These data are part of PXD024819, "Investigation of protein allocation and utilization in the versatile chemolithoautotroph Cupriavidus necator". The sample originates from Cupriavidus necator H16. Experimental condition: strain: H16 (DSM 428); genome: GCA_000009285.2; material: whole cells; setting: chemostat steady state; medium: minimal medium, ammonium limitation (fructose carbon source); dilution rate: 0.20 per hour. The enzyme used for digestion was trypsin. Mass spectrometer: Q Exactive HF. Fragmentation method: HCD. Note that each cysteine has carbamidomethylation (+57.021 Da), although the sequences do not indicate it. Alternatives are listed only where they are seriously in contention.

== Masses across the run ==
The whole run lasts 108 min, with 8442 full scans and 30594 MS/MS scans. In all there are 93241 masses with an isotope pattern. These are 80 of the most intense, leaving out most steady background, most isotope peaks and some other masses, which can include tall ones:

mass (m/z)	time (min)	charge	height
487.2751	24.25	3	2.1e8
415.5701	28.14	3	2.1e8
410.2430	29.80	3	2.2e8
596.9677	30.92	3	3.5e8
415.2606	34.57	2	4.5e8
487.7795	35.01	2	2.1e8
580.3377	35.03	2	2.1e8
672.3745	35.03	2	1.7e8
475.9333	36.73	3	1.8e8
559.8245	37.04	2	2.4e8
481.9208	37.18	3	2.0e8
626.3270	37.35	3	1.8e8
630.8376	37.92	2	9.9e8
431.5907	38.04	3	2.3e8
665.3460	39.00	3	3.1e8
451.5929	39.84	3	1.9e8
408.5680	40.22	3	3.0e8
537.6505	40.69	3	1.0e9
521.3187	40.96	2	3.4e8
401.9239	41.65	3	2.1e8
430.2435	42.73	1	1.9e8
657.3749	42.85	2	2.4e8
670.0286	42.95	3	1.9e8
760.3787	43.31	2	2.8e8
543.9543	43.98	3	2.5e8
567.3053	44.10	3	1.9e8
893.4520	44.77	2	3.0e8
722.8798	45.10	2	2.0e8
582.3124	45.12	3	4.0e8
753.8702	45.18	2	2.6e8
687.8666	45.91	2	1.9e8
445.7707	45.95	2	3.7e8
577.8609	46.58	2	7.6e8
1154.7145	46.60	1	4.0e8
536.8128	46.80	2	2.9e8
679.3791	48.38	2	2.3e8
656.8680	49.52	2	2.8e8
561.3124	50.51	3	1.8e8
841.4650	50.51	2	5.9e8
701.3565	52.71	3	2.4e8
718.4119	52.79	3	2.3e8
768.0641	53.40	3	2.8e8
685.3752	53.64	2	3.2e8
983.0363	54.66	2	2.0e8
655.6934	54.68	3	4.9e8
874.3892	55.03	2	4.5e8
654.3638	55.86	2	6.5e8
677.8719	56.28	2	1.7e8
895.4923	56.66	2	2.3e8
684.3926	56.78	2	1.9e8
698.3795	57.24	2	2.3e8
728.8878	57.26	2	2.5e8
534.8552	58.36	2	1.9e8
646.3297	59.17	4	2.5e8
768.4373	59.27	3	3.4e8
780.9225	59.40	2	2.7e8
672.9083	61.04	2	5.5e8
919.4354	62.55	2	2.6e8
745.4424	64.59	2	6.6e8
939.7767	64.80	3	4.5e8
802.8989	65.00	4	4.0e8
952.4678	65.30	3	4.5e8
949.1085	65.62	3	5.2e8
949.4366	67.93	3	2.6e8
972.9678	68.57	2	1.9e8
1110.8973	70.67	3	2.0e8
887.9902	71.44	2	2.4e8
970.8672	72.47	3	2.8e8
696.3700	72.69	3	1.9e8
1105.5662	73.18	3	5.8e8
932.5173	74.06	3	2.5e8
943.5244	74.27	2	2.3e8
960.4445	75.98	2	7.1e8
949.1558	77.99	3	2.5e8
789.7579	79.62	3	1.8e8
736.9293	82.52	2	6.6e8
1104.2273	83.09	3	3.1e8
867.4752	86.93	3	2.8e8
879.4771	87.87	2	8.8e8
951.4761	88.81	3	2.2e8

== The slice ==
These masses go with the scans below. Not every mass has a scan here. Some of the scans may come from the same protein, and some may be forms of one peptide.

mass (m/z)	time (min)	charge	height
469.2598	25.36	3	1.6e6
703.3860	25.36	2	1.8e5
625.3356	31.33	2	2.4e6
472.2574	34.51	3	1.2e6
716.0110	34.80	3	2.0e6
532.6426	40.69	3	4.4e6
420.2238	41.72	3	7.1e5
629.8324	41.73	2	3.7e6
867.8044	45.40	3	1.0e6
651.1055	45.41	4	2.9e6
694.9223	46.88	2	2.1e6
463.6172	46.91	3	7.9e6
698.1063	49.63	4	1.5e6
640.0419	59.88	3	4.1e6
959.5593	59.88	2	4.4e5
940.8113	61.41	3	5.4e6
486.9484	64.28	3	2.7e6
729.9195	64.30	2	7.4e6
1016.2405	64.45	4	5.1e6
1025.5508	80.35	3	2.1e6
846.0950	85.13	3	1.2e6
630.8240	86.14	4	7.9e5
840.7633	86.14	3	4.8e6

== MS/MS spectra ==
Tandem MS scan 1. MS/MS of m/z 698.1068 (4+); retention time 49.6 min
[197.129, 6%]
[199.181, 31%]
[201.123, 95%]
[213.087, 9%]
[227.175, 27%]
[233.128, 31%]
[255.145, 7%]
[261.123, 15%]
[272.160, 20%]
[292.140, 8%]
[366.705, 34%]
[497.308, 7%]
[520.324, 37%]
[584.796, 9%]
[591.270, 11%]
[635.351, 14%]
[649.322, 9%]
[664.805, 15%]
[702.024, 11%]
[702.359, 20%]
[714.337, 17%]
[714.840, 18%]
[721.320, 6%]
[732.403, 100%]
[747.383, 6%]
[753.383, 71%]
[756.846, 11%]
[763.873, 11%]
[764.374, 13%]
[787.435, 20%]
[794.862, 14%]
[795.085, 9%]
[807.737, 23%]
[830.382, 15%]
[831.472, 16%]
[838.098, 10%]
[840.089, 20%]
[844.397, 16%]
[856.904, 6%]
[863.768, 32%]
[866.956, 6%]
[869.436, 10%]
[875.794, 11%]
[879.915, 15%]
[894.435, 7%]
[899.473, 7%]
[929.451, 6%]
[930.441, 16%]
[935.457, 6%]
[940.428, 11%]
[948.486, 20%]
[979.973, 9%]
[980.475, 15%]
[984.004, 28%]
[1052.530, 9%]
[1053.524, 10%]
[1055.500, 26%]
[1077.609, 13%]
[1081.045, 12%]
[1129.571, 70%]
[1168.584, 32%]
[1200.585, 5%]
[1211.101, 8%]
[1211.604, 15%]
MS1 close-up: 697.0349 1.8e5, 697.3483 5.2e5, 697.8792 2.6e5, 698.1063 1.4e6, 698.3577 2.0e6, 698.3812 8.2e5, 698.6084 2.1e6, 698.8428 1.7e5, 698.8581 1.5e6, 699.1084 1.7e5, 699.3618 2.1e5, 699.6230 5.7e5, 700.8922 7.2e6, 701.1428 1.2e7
Interpretation: SLAPYPGHAYSRPEADFVVPDVFVR
Reliability: 0.99
Close rivals: n/a
Protein: RNA polymerase sigma-54 factor (rpoN, P28615)
Fragment matches:
197.129  int. VP
201.123  b2
213.087  int. PD
233.128  int. PY-CO
261.123  int. PY
272.160  b3
292.140  int. PGH
366.705  y6 2+
520.324  y4
635.351  y5
702.024  y18 3+
702.359  y18 3+ M+1
732.403  y6
753.383  y20 3+
763.873  b14 2+
764.374  b14 2+ M+1
807.737  y21 3+
831.472  y7
840.089  y22 3+
856.904  b16 2+
863.768  y23 3+
866.956  y15 2+
930.441  b17 2+
948.486  y16 2+
979.973  b18 2+
980.475  b18 2+ M+1
984.004  y17 2+
1052.530  y18 2+
1077.609  y9
1081.045  y19 2+
1129.571  y20 2+
1211.101  y21 2+
1211.604  y21 2+ M+1

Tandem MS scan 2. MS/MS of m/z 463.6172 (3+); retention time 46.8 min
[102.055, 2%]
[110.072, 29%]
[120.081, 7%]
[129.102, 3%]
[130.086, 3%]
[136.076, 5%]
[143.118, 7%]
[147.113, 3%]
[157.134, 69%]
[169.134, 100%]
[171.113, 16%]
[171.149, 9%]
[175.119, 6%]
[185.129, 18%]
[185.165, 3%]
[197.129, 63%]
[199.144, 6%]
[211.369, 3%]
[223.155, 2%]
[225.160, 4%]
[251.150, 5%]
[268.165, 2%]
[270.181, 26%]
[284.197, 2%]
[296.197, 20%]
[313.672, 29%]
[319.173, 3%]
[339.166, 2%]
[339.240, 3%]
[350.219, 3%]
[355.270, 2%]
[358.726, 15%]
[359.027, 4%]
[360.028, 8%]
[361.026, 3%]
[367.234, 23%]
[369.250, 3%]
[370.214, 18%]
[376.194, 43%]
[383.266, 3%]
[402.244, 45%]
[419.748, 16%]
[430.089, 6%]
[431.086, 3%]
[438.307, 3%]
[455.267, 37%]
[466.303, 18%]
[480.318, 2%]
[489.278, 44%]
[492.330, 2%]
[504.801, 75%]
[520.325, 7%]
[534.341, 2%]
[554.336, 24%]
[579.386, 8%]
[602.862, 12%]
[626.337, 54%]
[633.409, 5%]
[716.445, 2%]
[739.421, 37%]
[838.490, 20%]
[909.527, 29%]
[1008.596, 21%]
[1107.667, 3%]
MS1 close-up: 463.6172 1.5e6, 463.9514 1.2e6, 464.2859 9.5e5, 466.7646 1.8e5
Interpretation: ALPVVAVIHLGGSR
Reliability: 0.99
Close rivals: n/a
Protein: Type IV pilus assembly protein PilM (pilM, A0AAE6DI99)
Fragment matches:
110.072  Imm-H
143.118  int. VA-CO
157.134  a2
169.134  int. PV-CO
171.113  int. VA
171.149  int. VV-CO
175.119  y1
185.129  b2
197.129  int. PV
199.144  int. VV
223.155  int. IH-CO
251.150  int. IH
270.181  int. VVA
284.197  int. AVI
296.197  int. PVV
313.672  y6 2+
319.173  y3
350.219  int. VIH
367.234  int. PVVA
369.250  int. VVAV
370.214  y7 2+
376.194  y4
383.266  int. VAVI
402.244  y12 3+
419.748  y8 2+
455.267  y9 2+
466.303  int. PVVAV
480.318  b5
489.278  y5
504.801  y10 2+
554.336  y11 2+
579.386  int. PVVAVI
602.862  y12 2+
626.337  y6
739.421  y7
838.490  y8
909.527  y9
1008.596  y10
1107.667  y11

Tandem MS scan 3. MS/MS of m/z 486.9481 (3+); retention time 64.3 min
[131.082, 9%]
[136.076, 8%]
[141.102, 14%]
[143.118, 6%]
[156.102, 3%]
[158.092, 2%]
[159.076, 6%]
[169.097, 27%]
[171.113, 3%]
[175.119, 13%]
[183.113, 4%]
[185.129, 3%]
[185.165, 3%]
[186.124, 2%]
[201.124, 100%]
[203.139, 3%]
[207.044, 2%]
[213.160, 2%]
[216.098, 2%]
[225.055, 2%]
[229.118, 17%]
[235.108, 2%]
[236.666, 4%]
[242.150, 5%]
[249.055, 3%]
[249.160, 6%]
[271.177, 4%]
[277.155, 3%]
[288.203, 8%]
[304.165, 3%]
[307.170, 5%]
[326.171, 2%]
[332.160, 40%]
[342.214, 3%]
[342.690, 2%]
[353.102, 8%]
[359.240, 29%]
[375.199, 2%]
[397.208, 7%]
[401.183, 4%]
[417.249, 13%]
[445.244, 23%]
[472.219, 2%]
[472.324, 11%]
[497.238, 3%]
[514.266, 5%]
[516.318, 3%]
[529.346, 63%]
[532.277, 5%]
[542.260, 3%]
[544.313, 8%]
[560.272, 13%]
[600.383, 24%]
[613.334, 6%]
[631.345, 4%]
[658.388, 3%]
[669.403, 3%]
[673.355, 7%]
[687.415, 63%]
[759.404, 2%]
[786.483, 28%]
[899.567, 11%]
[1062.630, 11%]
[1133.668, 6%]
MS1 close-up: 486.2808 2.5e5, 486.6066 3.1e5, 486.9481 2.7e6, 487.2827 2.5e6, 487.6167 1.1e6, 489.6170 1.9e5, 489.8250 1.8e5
Interpretation: DLPAYIVSAGLALR
Reliability: 0.99
Close rivals: n/a
Protein: Type IV pilus assembly protein PilM (pilM, A0AAE6DI99)
Fragment matches:
131.082  int. SA-CO
136.076  Imm-Y
141.102  int. PA-CO
143.118  int. GL-CO
158.092  y1-NH3
159.076  int. SA
169.097  int. PA
171.113  int. GL
175.119  y1
185.129  int. LA
185.165  int. IV-CO
201.124  a2
213.160  int. IV
216.098  int. SAG
229.118  b2
235.108  int. AY
236.666  y4 2+
242.150  int. AGL
249.160  int. YI-CO
271.177  y2-NH3
277.155  int. YI
288.203  y2
326.171  b3
332.160  int. PAY
342.214  y3-NH3
359.240  y3
397.208  b4
445.244  int. LPAY
472.324  y4
529.346  y5
532.277  a5
542.260  b5-H2O
544.313  int. PAYIV
560.272  b5
600.383  y6
631.345  int. PAYIVS
669.403  y7-H2O
673.355  b6
687.415  y7
786.483  y8
899.567  y9
1062.630  y10
1133.668  y11

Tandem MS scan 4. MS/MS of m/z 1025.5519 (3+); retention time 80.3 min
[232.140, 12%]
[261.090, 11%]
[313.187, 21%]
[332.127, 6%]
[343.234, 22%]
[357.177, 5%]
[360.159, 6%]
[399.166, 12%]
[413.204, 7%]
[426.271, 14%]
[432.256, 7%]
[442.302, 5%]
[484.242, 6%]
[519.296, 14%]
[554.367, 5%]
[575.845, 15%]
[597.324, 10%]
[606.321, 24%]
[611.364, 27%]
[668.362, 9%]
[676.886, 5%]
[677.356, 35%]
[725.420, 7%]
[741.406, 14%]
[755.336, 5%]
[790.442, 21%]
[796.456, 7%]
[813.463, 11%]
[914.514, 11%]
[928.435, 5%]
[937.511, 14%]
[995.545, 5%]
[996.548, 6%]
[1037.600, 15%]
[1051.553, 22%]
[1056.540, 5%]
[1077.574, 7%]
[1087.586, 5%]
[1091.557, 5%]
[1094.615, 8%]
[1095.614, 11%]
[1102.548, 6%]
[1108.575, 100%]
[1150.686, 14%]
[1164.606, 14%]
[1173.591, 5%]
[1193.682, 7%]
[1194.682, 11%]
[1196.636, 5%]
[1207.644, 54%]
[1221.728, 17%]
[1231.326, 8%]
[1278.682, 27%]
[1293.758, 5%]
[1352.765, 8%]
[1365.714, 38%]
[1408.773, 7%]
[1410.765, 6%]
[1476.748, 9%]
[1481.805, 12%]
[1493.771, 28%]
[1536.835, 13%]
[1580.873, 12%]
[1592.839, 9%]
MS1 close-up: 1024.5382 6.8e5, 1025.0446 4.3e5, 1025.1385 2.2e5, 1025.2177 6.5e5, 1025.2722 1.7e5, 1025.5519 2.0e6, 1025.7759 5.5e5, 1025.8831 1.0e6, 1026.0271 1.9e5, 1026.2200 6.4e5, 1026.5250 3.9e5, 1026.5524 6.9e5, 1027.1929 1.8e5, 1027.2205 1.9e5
Interpretation: AQLLKPSLDALAMEVQSAVGNFIASSSLGR selected as M+1
Reliability: 0.99
Close rivals: n/a
Protein: Type IV pilus assembly protein PilM (pilM, A0AAE6DI99)
Fragment matches:
232.140  y2
261.090  int. ME
313.187  b3
332.127  int. AME
357.177  int. EVQ
360.159  int. MEV
413.204  int. PSLD
426.271  b4
432.256  y4
484.242  int. PSLDA
554.367  b5
575.845  b11 2+
597.324  int. PSLDAL
606.321  y6
611.364  b12 2+
676.886  b13 2+
677.356  y7
741.406  b14 2+
790.442  y8
937.511  y9
1037.600  b10
1051.553  y10
1091.557  y11-NH3
1108.575  y11
1150.686  b11
1207.644  y12
1221.728  b12
1278.682  y13
1352.765  b13
1365.714  y14
1476.748  y15-NH3
1481.805  b14
1493.771  y15
1580.873  b15
1592.839  y16

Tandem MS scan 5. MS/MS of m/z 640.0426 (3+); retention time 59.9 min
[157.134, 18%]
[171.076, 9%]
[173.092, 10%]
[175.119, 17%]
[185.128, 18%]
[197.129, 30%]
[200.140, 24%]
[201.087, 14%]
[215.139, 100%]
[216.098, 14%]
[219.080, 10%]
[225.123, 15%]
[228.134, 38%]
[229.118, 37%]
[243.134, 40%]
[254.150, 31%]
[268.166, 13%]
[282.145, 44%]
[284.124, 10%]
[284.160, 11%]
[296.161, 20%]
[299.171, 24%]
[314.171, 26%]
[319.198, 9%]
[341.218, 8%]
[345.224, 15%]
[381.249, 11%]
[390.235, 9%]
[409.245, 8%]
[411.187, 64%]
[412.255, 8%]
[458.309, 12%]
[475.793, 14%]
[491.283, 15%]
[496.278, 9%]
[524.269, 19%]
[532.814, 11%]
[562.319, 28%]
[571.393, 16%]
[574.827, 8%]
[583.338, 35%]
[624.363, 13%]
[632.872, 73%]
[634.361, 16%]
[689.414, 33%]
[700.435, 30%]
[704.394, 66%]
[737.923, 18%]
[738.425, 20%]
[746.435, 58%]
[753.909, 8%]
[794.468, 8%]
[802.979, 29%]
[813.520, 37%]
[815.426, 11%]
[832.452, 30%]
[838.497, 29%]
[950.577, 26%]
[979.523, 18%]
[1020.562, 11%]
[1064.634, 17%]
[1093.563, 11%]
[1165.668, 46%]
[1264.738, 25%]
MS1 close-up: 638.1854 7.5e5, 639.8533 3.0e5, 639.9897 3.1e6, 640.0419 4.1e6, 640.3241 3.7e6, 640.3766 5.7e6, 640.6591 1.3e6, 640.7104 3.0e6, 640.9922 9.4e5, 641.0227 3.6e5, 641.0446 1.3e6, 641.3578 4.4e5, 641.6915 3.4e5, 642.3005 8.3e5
Interpretation: ELALNIVTNHLELLAVR
Reliability: 0.99
Close rivals: n/a
Protein: RNA polymerase sigma-54 factor (rpoN, P28615)
Fragment matches:
157.134  int. LA-CO
175.119  y1
185.128  int. LA
200.140  int. LN-CO
215.139  a2
216.098  int. TN
225.123  b2-H2O
228.134  int. LN
243.134  b2
296.161  b3-H2O
299.171  int. ALN
314.171  b3
341.218  int. LNI
345.224  y3
409.245  b4-H2O
412.255  int. LALN
458.309  y4
475.793  y8 2+
524.269  b5-NH3
532.814  y9 2+
571.393  y5
574.827  y10-NH3 2+
583.338  y10 2+
624.363  y11-NH3 2+
632.872  y11 2+
634.361  precursor-NH3 3+
689.414  y12 2+
700.435  y6
737.923  y13-NH3 2+
738.425  y13-NH3 2+ M+1
746.435  y13 2+
794.468  y14-NH3 2+
802.979  y14 2+
813.520  y7
838.497  y15 2+
950.577  y8
1165.668  y10
1264.738  y11

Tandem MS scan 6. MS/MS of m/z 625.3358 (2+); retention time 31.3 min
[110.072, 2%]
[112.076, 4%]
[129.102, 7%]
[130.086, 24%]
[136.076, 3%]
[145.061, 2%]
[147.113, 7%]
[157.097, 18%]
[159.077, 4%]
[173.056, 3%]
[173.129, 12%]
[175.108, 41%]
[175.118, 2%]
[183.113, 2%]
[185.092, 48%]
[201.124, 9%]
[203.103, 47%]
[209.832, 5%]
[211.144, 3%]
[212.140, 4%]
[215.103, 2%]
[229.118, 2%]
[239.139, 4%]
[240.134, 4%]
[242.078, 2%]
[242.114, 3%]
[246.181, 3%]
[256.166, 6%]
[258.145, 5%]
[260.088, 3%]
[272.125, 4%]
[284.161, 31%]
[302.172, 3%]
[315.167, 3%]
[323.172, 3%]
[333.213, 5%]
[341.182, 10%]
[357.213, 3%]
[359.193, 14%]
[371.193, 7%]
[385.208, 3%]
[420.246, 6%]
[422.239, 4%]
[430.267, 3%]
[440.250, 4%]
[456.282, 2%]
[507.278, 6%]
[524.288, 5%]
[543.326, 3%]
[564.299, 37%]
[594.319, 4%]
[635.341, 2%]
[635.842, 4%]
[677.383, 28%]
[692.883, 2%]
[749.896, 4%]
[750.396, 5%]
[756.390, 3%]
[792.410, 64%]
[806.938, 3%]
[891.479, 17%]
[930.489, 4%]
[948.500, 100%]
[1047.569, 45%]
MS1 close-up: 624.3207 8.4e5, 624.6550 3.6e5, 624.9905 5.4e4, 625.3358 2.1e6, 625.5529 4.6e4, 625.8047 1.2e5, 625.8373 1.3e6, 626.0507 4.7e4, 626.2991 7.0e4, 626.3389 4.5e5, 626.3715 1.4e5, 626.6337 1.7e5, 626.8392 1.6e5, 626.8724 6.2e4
Interpretation: TTVGVDIGSSSVK
Reliability: 0.99
Close rivals: n/a
Protein: Type IV pilus assembly protein PilM (pilM, A0AAE6DI99)
Fragment matches:
129.102  y1-H2O
130.086  y1-NH3
145.061  int. GS
147.113  y1
157.097  int. VG
173.129  int. TV-CO
175.108  a2
183.113  int. TV-H2O
185.092  b2-H2O
201.124  int. TV
203.103  b2
215.103  int. VD
229.118  int. DI
240.134  int. TVG-H2O
246.181  y2
256.166  int. VGV
258.145  int. TVG
272.125  int. GVD
284.161  b3-H2O
302.172  b3
333.213  y3
341.182  b4-H2O
357.213  int. TVGV
359.193  b4
371.193  int. VGVD
385.208  int. GVDI
420.246  y4
440.250  b5-H2O
507.278  y5
524.288  y11 2+
564.299  y6
677.383  y7
792.410  y8
891.479  y9
930.489  y10-H2O
948.500  y10
1047.569  y11

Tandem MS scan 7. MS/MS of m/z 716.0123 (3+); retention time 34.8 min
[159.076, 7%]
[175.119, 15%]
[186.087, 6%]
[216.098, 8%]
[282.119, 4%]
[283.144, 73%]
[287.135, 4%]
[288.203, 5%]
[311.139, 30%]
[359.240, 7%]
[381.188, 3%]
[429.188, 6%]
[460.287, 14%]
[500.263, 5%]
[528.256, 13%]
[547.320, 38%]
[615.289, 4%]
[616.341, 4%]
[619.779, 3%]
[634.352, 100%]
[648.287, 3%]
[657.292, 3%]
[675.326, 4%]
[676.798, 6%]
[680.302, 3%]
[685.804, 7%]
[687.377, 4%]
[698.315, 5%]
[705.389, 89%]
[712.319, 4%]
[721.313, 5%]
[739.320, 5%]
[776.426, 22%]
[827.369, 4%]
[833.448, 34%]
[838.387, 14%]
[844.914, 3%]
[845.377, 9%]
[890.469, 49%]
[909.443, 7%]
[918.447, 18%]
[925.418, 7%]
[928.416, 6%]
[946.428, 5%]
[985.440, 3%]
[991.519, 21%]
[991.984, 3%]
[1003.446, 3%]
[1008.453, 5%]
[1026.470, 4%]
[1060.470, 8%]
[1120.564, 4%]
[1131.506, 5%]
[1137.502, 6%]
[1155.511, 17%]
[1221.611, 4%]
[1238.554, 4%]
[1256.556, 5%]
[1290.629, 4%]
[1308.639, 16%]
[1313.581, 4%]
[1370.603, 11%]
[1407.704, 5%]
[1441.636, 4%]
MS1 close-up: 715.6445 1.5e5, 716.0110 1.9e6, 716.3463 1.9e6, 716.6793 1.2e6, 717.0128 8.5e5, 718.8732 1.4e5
Interpretation: YFFGSHVSTETGGAASSTAIR
Reliability: 0.99
Close rivals: n/a
Protein: RNA polymerase sigma-54 factor (rpoN, P28615)
Fragment matches:
159.076  int. TG
175.119  y1
186.087  int. GGA
216.098  int. TGG
282.119  int. GSH
283.144  a2
287.135  int. TGGA
288.203  y2
311.139  b2
359.240  y3
381.188  int. GSHV
429.188  int. FGSH
460.287  y4
547.320  y5
616.341  y6-H2O
619.779  b11-H2O 2+
634.352  y6
648.287  b12-H2O 2+
657.292  b12 2+
676.798  b13-H2O 2+
685.804  b13 2+
687.377  y7-H2O
705.389  y7
712.319  b14-H2O 2+
739.320  b6
776.426  y8
833.448  y9
838.387  b7
844.914  y18 2+
890.469  y10
909.443  y19-H2O 2+
918.447  y19 2+
925.418  b8
991.519  y11
991.984  y20 2+
1008.453  b9-H2O
1026.470  b9
1120.564  y12
1137.502  b10-H2O
1155.511  b10
1221.611  y13
1238.554  b11-H2O
1256.556  b11
1290.629  y14-H2O
1308.639  y14
1313.581  b12
1370.603  b13
1407.704  y15
1441.636  b14

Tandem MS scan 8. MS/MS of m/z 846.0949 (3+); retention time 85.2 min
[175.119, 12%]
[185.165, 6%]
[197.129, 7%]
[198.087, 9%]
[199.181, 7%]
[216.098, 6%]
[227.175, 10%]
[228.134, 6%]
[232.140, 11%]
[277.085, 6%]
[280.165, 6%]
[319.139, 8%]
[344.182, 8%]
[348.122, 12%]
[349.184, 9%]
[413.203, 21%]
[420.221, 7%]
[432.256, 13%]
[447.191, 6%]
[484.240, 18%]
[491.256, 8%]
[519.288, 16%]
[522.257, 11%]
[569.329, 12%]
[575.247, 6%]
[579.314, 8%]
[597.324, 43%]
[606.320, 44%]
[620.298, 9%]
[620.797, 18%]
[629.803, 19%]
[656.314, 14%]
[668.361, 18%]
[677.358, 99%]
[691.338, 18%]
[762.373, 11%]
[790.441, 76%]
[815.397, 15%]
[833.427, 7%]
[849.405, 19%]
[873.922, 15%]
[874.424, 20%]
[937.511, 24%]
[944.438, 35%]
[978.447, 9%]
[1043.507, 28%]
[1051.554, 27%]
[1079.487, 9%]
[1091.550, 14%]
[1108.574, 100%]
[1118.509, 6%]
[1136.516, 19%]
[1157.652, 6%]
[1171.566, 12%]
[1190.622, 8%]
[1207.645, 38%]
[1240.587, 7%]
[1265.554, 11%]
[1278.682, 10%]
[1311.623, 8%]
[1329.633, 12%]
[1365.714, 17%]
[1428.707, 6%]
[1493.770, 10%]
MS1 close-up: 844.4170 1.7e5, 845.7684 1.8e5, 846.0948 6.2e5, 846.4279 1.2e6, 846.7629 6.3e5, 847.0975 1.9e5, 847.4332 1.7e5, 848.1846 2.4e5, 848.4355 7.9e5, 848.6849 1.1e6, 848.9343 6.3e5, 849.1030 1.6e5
Interpretation: PSLDALAM[+15.9949]EVQSAVGNFIASSSLGR
Reliability: 0.99
Close rivals: n/a
Protein: Type IV pilus assembly protein PilM (pilM, A0AAE6DI99)
Fragment matches:
175.119  y1
198.087  int. QS-H2O
216.098  int. QS
228.134  int. VQ
232.140  y2
277.085  int. M[+15.9949]E
280.165  b3-H2O
319.139  int. GNF
348.122  int. AM[+15.9949]E
413.203  b4
432.256  y4
447.191  int. AM[+15.9949]EV
484.240  b5
519.288  y5
569.329  a6
579.314  b6-H2O
597.324  b6
606.320  y6
668.361  b7
677.358  y7
790.441  y8
815.397  b8
937.511  y9
944.438  b9
1043.507  b10
1051.554  y10
1091.550  y11-NH3
1108.574  y11
1171.566  b11
1190.622  y12-NH3
1207.645  y12
1240.587  b12-H2O
1278.682  y13
1311.623  b13-H2O
1329.633  b13
1365.714  y14
1428.707  b14
1493.770  y15

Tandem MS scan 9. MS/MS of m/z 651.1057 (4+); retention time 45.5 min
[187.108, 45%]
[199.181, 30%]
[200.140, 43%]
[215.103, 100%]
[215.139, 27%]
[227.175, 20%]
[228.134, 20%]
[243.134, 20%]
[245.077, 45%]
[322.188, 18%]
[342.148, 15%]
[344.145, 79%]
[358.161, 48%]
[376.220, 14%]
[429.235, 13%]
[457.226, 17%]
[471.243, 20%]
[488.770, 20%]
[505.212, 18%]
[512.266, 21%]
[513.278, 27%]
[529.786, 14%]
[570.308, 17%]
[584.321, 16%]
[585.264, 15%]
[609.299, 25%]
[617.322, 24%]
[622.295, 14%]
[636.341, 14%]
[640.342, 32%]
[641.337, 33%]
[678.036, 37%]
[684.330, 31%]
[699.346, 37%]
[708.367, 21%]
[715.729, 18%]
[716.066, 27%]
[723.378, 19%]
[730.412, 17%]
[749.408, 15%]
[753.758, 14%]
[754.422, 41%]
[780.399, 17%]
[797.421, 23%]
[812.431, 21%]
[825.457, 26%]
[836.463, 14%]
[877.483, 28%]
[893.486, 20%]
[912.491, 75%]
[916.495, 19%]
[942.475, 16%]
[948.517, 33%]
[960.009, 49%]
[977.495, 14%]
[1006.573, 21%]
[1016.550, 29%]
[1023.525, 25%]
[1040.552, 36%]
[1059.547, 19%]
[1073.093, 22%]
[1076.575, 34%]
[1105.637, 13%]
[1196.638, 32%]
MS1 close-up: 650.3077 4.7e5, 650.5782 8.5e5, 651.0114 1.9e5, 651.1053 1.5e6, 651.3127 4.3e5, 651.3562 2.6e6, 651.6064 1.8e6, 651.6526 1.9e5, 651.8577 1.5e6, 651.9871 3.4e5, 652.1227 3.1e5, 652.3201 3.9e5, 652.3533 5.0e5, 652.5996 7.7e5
Interpretation: VDEILLSGGHASLLGVQSAIQHQTK
Reliability: 0.99
Close rivals: n/a
Protein: Type IV pilus assembly protein PilM (pilM, A0AAE6DI99)
Fragment matches:
187.108  a2
199.181  int. IL-CO
200.140  int. VQ-CO
215.103  b2
215.139  int. EI-CO
227.175  int. IL
228.134  int. VQ
243.134  int. EI
245.077  int. DE
344.145  b3
358.161  int. DEI
376.220  y3
429.235  a4
457.226  b4
471.243  int. DEIL
512.266  y9-NH3 2+
513.278  y4
570.308  b5
640.342  y19 3+
641.337  y5
678.036  y20 3+
715.729  y21 3+
716.066  y21 3+ M+1
754.422  y6
825.457  y7
836.463  b17-H2O 2+
912.491  y8
916.495  y18 2+
960.009  y19 2+
1016.550  y20 2+
1023.525  y9-NH3
1040.552  y9
1073.093  y21 2+
1196.638  y11

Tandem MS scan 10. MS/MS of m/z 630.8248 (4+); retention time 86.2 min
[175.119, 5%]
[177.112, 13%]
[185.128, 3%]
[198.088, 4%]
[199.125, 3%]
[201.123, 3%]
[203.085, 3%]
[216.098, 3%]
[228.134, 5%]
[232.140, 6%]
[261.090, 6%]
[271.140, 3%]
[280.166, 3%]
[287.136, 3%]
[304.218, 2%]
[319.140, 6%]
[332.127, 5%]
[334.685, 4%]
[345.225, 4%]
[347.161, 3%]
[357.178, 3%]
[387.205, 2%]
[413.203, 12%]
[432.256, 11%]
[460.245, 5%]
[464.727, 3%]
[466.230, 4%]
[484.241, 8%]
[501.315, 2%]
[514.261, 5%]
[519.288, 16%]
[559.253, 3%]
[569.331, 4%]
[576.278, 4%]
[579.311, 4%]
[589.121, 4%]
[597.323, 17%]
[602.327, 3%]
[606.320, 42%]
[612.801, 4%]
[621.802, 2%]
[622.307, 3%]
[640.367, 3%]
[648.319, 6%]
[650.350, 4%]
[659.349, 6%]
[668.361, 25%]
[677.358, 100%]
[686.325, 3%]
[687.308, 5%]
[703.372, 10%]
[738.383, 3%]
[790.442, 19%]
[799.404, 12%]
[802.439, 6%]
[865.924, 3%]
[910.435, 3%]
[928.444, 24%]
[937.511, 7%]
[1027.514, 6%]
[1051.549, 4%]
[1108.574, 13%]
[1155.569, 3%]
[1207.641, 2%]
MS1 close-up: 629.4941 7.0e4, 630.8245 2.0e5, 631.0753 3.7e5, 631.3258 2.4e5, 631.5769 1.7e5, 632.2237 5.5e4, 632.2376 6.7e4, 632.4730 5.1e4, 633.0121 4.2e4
Against scan 8, this peptide measures about 15.99 Da lighter. Recurring here: that scan's y5, y6, y7, y8, y9, y10, y11 and y12. Moved by the same mass: scan 8's b8 to 799.404, b9 to 928.444, b10 to 1027.514, b11 to 1155.569.
Interpretation: PSLDALAMEVQSAVGNFIASSSLGR
Reliability: 0.99
Close rivals: n/a
Protein: Type IV pilus assembly protein PilM (pilM, A0AAE6DI99)
Fragment matches:
175.119  y1
185.128  int. AL
198.088  int. QS-H2O
201.123  int. SL
203.085  int. AM
216.098  int. QS
228.134  int. VQ
232.140  y2
261.090  int. ME
271.140  int. VGN
280.166  b3-H2O
287.136  int. QSA
319.140  int. GNF
332.127  int. AME
345.225  y3
357.178  int. EVQ
387.205  int. ALAM
413.203  b4
432.256  y4
466.230  b5-H2O
484.241  b5
519.288  y5
569.331  a6
579.311  b6-H2O
597.323  b6
606.320  y6
640.367  a7
650.350  b7-H2O
659.349  y7-H2O
668.361  b7
677.358  y7
738.383  y15-H2O 2+
790.442  y8
799.404  b8
910.435  b9-H2O
928.444  b9
937.511  y9
1027.514  b10
1051.549  y10
1108.574  y11
1155.569  b11
1207.641  y12

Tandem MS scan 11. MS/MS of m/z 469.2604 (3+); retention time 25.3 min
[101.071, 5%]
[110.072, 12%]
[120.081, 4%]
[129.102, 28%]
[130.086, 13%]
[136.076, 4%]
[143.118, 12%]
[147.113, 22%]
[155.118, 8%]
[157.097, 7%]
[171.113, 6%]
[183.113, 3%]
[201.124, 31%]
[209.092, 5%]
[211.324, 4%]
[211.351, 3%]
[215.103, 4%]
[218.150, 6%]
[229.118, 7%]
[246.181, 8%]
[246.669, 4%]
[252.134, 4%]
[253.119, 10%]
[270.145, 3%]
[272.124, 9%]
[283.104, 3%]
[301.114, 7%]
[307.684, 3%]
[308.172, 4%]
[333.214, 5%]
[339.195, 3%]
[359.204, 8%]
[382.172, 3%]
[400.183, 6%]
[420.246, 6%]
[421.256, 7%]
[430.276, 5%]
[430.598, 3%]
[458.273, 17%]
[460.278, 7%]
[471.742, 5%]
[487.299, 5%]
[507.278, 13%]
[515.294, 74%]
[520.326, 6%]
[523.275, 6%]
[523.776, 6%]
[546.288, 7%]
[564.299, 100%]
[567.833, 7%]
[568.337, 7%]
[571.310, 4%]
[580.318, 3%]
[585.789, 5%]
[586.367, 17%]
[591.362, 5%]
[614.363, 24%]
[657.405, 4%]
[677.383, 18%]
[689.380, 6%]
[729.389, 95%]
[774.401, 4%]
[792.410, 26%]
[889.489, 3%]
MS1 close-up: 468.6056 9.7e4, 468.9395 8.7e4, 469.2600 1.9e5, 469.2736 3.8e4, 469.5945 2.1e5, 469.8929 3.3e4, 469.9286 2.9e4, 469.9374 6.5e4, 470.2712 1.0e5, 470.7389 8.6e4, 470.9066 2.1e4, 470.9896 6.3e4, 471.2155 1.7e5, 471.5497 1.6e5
Against scan 6, this peptide measures about 156.10 Da heavier. Shared peaks include that scan's y1, y2, y3, y4, y5, y6, y7 and y8. Moved by the same mass: scan 6's b2 to 359.204 (b3 here), b3 to 458.273 (b4 here), b4 to 515.294 (b5 here).
Interpretation: RTTVGVDIGSSSVK
Reliability: 0.99
Close rivals: n/a
Protein: Type IV pilus assembly protein PilM (pilM, A0AAE6DI99)
Fragment matches:
129.102  y1-H2O
130.086  y1-NH3
143.118  int. IG-CO
147.113  y1
157.097  int. VG
171.113  int. IG
183.113  int. TV-H2O
201.124  int. TV
215.103  int. VD
229.118  int. DI
246.181  y2
272.124  int. GVD
307.684  b6 2+
333.214  y3
339.195  y7 2+
359.204  b3
420.246  y4
430.276  a4
458.273  b4
487.299  a5
507.278  y5
515.294  b5
546.288  y6-H2O
564.299  y6
586.367  a6
614.363  b6
677.383  y7
729.389  b7
774.401  y8-H2O
792.410  y8

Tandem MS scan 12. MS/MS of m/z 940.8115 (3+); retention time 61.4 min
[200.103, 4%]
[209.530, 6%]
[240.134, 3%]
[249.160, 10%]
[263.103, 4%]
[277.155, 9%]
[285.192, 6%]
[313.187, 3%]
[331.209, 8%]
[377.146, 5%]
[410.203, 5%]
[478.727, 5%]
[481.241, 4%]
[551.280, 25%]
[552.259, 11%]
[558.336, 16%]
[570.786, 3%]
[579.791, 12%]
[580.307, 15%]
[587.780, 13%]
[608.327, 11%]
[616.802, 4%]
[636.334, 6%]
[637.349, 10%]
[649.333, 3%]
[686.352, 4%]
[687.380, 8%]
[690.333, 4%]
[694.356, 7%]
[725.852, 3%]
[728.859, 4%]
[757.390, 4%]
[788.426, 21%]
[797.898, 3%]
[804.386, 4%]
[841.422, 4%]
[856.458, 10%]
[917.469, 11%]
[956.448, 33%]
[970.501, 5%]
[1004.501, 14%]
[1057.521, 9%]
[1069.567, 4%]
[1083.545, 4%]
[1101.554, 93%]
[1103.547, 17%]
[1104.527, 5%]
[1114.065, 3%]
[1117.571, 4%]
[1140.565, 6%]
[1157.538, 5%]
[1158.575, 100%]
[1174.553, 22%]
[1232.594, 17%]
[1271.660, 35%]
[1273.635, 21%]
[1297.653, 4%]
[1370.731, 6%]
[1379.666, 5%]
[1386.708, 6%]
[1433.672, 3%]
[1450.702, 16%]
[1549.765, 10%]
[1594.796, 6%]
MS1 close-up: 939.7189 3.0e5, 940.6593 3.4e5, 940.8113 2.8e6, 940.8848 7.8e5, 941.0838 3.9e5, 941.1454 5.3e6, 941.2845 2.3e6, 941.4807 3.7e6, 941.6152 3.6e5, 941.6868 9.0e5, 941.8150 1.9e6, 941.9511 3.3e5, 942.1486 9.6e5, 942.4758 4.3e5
Interpretation: LYPPSQAVNFDFAVIGPSETEGGIGVR
Reliability: 0.99
Close rivals: n/a
Protein: Type IV pilus assembly protein PilM (pilM, A0AAE6DI99)
Fragment matches:
200.103  int. QA
249.160  a2
263.103  int. FD
277.155  b2
331.209  y3
377.146  int. NFD
410.203  int. PPSQ
481.241  int. PPSQA
551.280  y11 2+
558.336  y6
570.786  y12-H2O 2+
579.791  y12 2+
580.307  int. PPSQAV
636.334  y13 2+
686.352  b6
687.380  y7
757.390  b7
788.426  y8
856.458  b8
917.469  y9
970.501  b9
1004.501  y10
1083.545  y11-H2O
1101.554  y11
1117.571  b10
1140.565  y12-H2O
1158.575  y12
1232.594  b11
1271.660  y13
1370.731  y14
1379.666  b12
1433.672  b13-NH3
1450.702  b13
1549.765  b14

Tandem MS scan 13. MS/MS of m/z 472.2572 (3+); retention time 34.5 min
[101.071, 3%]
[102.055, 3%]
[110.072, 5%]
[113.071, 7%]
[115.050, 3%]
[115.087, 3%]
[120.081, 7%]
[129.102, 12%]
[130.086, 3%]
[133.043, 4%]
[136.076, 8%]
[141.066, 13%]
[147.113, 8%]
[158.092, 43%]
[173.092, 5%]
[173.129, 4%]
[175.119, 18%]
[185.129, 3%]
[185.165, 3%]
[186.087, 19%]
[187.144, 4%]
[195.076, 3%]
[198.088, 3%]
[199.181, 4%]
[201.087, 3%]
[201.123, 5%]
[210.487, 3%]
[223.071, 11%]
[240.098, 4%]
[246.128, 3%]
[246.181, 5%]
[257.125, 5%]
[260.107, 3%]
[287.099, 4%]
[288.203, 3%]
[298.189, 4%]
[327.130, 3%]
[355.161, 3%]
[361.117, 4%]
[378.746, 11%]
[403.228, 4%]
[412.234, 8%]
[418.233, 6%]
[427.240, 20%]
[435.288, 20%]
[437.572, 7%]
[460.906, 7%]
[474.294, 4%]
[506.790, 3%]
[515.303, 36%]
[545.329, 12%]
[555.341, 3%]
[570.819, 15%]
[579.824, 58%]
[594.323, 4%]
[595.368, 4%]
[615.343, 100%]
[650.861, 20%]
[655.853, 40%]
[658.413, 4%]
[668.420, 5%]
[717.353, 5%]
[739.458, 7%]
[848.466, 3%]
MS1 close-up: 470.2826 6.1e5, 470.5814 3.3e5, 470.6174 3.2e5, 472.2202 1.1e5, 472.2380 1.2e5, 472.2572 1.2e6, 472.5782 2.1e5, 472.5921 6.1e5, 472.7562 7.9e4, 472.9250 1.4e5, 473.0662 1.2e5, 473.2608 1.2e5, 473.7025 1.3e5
Interpretation: NAAECLALQLRR
Reliability: 0.99
Close rivals: n/a
Protein: RNA polymerase sigma-54 factor (rpoN, P28615)
Fragment matches:
101.071  Imm-Q
102.055  Imm-E
133.043  Imm-C(cam)
158.092  a2
173.092  int. AE-CO
175.119  y1
185.129  int. LA
186.087  b2
201.087  int. AE
240.098  b3-NH3
257.125  b3
361.117  int. AEC
378.746  y6 2+
435.288  y7 2+
506.790  y8-NH3 2+
515.303  y8 2+
555.341  y4-NH3
570.819  y9-H2O 2+
579.824  y9 2+
615.343  y10 2+
650.861  y11 2+
668.420  y5-NH3
739.458  y6-NH3

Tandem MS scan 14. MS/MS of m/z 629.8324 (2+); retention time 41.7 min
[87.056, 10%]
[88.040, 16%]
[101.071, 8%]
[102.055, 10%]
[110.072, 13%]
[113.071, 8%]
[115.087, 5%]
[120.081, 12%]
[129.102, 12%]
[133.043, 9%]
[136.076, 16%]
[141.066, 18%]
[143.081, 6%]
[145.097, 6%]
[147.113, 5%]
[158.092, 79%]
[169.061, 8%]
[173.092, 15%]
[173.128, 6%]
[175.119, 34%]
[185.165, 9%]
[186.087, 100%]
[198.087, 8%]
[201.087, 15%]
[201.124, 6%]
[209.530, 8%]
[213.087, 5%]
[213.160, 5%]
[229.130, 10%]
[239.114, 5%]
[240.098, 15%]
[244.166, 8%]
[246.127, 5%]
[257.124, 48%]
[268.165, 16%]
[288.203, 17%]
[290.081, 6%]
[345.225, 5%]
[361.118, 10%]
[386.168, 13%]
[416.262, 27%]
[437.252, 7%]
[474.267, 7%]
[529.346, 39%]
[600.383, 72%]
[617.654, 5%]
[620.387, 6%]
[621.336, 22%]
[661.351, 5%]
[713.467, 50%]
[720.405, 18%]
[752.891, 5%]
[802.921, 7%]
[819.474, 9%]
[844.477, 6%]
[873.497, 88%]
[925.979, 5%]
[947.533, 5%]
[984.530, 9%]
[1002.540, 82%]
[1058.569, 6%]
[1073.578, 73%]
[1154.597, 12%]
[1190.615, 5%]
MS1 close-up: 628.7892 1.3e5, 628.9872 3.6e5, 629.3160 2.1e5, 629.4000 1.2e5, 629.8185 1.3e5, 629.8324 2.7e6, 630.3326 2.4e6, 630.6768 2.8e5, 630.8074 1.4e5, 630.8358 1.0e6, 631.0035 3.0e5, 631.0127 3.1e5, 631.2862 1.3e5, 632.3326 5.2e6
Compared with scan 13, this peptide measures about 156.10 Da lighter. Recurring here: scan 13's b2, b3 and y1. Shifted by that mass, divided by the ion's charge: scan 13's y8 2+ to 437.252 (y7 2+ here).
Interpretation: NAAECLALQLR
Reliability: 0.99
Close rivals: n/a
Protein: RNA polymerase sigma-54 factor (rpoN, P28615)
Fragment matches:
87.056  a1
101.071  Imm-Q
102.055  Imm-E
115.087  int. AA-CO
133.043  Imm-C(cam)
143.081  int. AA
158.092  a2
169.061  b2-NH3
173.092  int. AE-CO
175.119  y1
186.087  b2
201.087  int. AE
229.130  a3
239.114  b3-H2O
240.098  b3-NH3
257.124  b3
288.203  y2
290.081  int. EC
361.118  int. AEC
386.168  b4
416.262  y3
437.252  y7 2+
529.346  y4
600.383  y5
713.467  y6
873.497  y7
984.530  y8-H2O
1002.540  y8
1073.578  y9

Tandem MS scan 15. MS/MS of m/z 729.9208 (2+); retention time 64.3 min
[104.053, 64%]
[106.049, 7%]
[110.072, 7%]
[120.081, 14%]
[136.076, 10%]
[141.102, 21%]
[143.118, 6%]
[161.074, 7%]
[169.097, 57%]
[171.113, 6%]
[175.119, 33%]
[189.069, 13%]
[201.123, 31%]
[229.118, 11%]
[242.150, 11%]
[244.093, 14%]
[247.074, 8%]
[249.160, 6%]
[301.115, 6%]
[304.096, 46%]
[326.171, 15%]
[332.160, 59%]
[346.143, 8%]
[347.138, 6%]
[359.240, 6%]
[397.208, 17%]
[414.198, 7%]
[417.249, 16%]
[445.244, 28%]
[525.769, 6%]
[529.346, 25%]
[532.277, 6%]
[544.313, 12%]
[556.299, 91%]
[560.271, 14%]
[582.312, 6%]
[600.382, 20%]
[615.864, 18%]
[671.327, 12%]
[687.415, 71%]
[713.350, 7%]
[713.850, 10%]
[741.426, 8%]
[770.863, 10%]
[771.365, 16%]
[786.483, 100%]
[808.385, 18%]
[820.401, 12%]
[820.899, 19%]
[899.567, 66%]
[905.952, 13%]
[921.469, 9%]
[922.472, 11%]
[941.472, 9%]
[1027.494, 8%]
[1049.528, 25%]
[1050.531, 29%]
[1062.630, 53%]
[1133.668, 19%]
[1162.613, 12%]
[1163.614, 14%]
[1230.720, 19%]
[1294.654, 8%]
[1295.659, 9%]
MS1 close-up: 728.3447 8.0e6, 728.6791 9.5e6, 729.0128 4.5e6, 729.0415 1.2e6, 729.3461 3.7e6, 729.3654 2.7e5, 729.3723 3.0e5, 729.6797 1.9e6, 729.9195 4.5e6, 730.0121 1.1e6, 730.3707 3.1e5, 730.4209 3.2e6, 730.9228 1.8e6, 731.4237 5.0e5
The same neutral mass as scan 3, at another charge and at about the same time. Recurring here: that scan's y3, y5, y6, y7, y8, y9, y10 and y11.
Interpretation: DLPAYIVSAGLALR
Reliability: 0.99
Close rivals: n/a
Protein: Type IV pilus assembly protein PilM (pilM, A0AAE6DI99)
Fragment matches:
136.076  Imm-Y
175.119  y1
201.123  a2
229.118  b2
242.150  int. AGL
326.171  b3
332.160  int. PAY
359.240  y3
397.208  b4
445.244  int. LPAY
529.346  y5
532.277  a5
544.313  int. PAYIV
560.271  b5
600.382  y6
615.864  y12 2+
687.415  y7
786.483  y8
899.567  y9
1062.630  y10
1133.668  y11
1230.720  y12
Likely co-fragmented peptide: MGDAGLVDMMLGALHDPFHR (3+), giving b2 189.069, b3 304.096, y4 556.299, y5 671.327, y6 808.385, y7 921.469, y9 1049.528, y10 1162.613

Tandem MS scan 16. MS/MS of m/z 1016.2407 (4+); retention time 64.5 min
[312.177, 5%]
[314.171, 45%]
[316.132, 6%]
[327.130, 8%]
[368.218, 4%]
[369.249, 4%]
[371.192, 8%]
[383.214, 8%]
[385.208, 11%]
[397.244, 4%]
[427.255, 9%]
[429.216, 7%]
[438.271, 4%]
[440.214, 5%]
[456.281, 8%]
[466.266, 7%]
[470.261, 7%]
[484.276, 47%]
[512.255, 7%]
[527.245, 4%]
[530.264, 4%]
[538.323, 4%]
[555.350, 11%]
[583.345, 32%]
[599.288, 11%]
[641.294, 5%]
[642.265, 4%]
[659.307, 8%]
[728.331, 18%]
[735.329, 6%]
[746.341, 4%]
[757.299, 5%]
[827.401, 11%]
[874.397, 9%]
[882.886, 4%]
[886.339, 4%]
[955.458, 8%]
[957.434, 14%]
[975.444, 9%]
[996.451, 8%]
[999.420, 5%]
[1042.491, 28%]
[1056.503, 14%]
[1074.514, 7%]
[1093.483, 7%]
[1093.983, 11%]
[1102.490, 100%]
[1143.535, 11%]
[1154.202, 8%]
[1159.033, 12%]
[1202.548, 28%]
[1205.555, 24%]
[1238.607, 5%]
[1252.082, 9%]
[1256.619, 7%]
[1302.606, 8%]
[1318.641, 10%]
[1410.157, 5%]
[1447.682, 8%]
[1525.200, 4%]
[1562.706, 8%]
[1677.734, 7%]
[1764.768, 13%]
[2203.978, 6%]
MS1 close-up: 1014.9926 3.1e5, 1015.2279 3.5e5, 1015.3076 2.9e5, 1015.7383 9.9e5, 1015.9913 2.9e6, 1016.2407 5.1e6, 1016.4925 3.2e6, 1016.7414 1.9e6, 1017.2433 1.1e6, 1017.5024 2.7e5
Interpretation: DVVLGVPSMLTESQTVSLPDNLSDDELYSQVESEAHR selected as M+2
Reliability: 0.99
Close rivals: n/a
Protein: Type IV pilus assembly protein PilM (pilM, A0AAE6DI99)
Fragment matches:
312.177  y2
314.171  b3
316.132  int. PSM
327.130  int. PDN
369.249  int. VVLG
383.214  y3
397.244  int. VSLP
427.255  b4
429.216  int. PSML
440.214  y11 3+
456.281  a5
466.266  b5-H2O
484.276  b5
512.255  y4
527.245  int. PDNLS
530.264  int. PSMLT
555.350  a6
583.345  b6
599.288  y5
659.307  int. PSMLTE
728.331  y6
735.329  y19 3+
827.401  y7
882.886  y15 2+
955.458  y8
996.451  y17 2+
1042.491  y9
1093.483  y19-H2O 2+
1093.983  y19-NH3 2+
1102.490  y19 2+
1159.033  y20 2+
1202.548  y21 2+
1205.555  y10
1252.082  y22 2+
1302.606  y23 2+
1318.641  y11
1410.157  y25 2+
1447.682  y12
1525.200  y27 2+
1562.706  y13
1677.734  y14
1764.768  y15
2203.978  y19

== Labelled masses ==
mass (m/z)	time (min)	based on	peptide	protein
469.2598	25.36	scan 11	RTTVGVDIGSSSVK	pilM
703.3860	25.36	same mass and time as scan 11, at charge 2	RTTVGVDIGSSSVK	pilM
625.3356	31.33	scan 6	TTVGVDIGSSSVK	pilM
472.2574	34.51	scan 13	NAAECLALQLRR	rpoN
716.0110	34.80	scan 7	YFFGSHVSTETGGAASSTAIR	rpoN
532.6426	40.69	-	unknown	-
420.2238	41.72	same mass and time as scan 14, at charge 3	NAAECLALQLR	rpoN
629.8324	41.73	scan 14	NAAECLALQLR	rpoN
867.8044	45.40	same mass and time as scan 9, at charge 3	VDEILLSGGHASLLGVQSAIQHQTK	pilM
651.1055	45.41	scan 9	VDEILLSGGHASLLGVQSAIQHQTK	pilM
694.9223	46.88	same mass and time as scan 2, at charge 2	ALPVVAVIHLGGSR	pilM
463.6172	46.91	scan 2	ALPVVAVIHLGGSR	pilM
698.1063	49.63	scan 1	SLAPYPGHAYSRPEADFVVPDVFVR	rpoN
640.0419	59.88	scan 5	ELALNIVTNHLELLAVR	rpoN
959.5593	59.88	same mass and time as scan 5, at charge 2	ELALNIVTNHLELLAVR	rpoN
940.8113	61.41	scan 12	LYPPSQAVNFDFAVIGPSETEGGIGVR	pilM
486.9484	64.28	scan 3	DLPAYIVSAGLALR	pilM
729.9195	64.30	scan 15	DLPAYIVSAGLALR	pilM
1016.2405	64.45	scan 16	DVVLGVPSMLTESQTVSLPDNLSDDELYSQVESEAHR selected as M+2	pilM
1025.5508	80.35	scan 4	AQLLKPSLDALAMEVQSAVGNFIASSSLGR selected as M+1	pilM
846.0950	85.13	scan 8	PSLDALAM[+15.9949]EVQSAVGNFIASSSLGR	pilM
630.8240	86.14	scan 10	PSLDALAMEVQSAVGNFIASSSLGR	pilM
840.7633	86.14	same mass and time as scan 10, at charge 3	PSLDALAMEVQSAVGNFIASSSLGR	pilM

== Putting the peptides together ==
- Scans 1, 5, 7, 13 and 14: 5 peptides of RNA polymerase sigma-54 factor (rpoN, P28615). These scans cover residues 213-224, 231-247, 272-296 and 418-438 of its 493 residues.
- Scans 2, 3, 4, 6, 8, 9, 10, 11, 12, 15 and 16: 9 peptides of Type IV pilus assembly protein PilM (pilM, A0AAE6DI99). These scans cover residues 12-25, 81-144, 198-211, 265-319 and 345-358 of its 361 residues.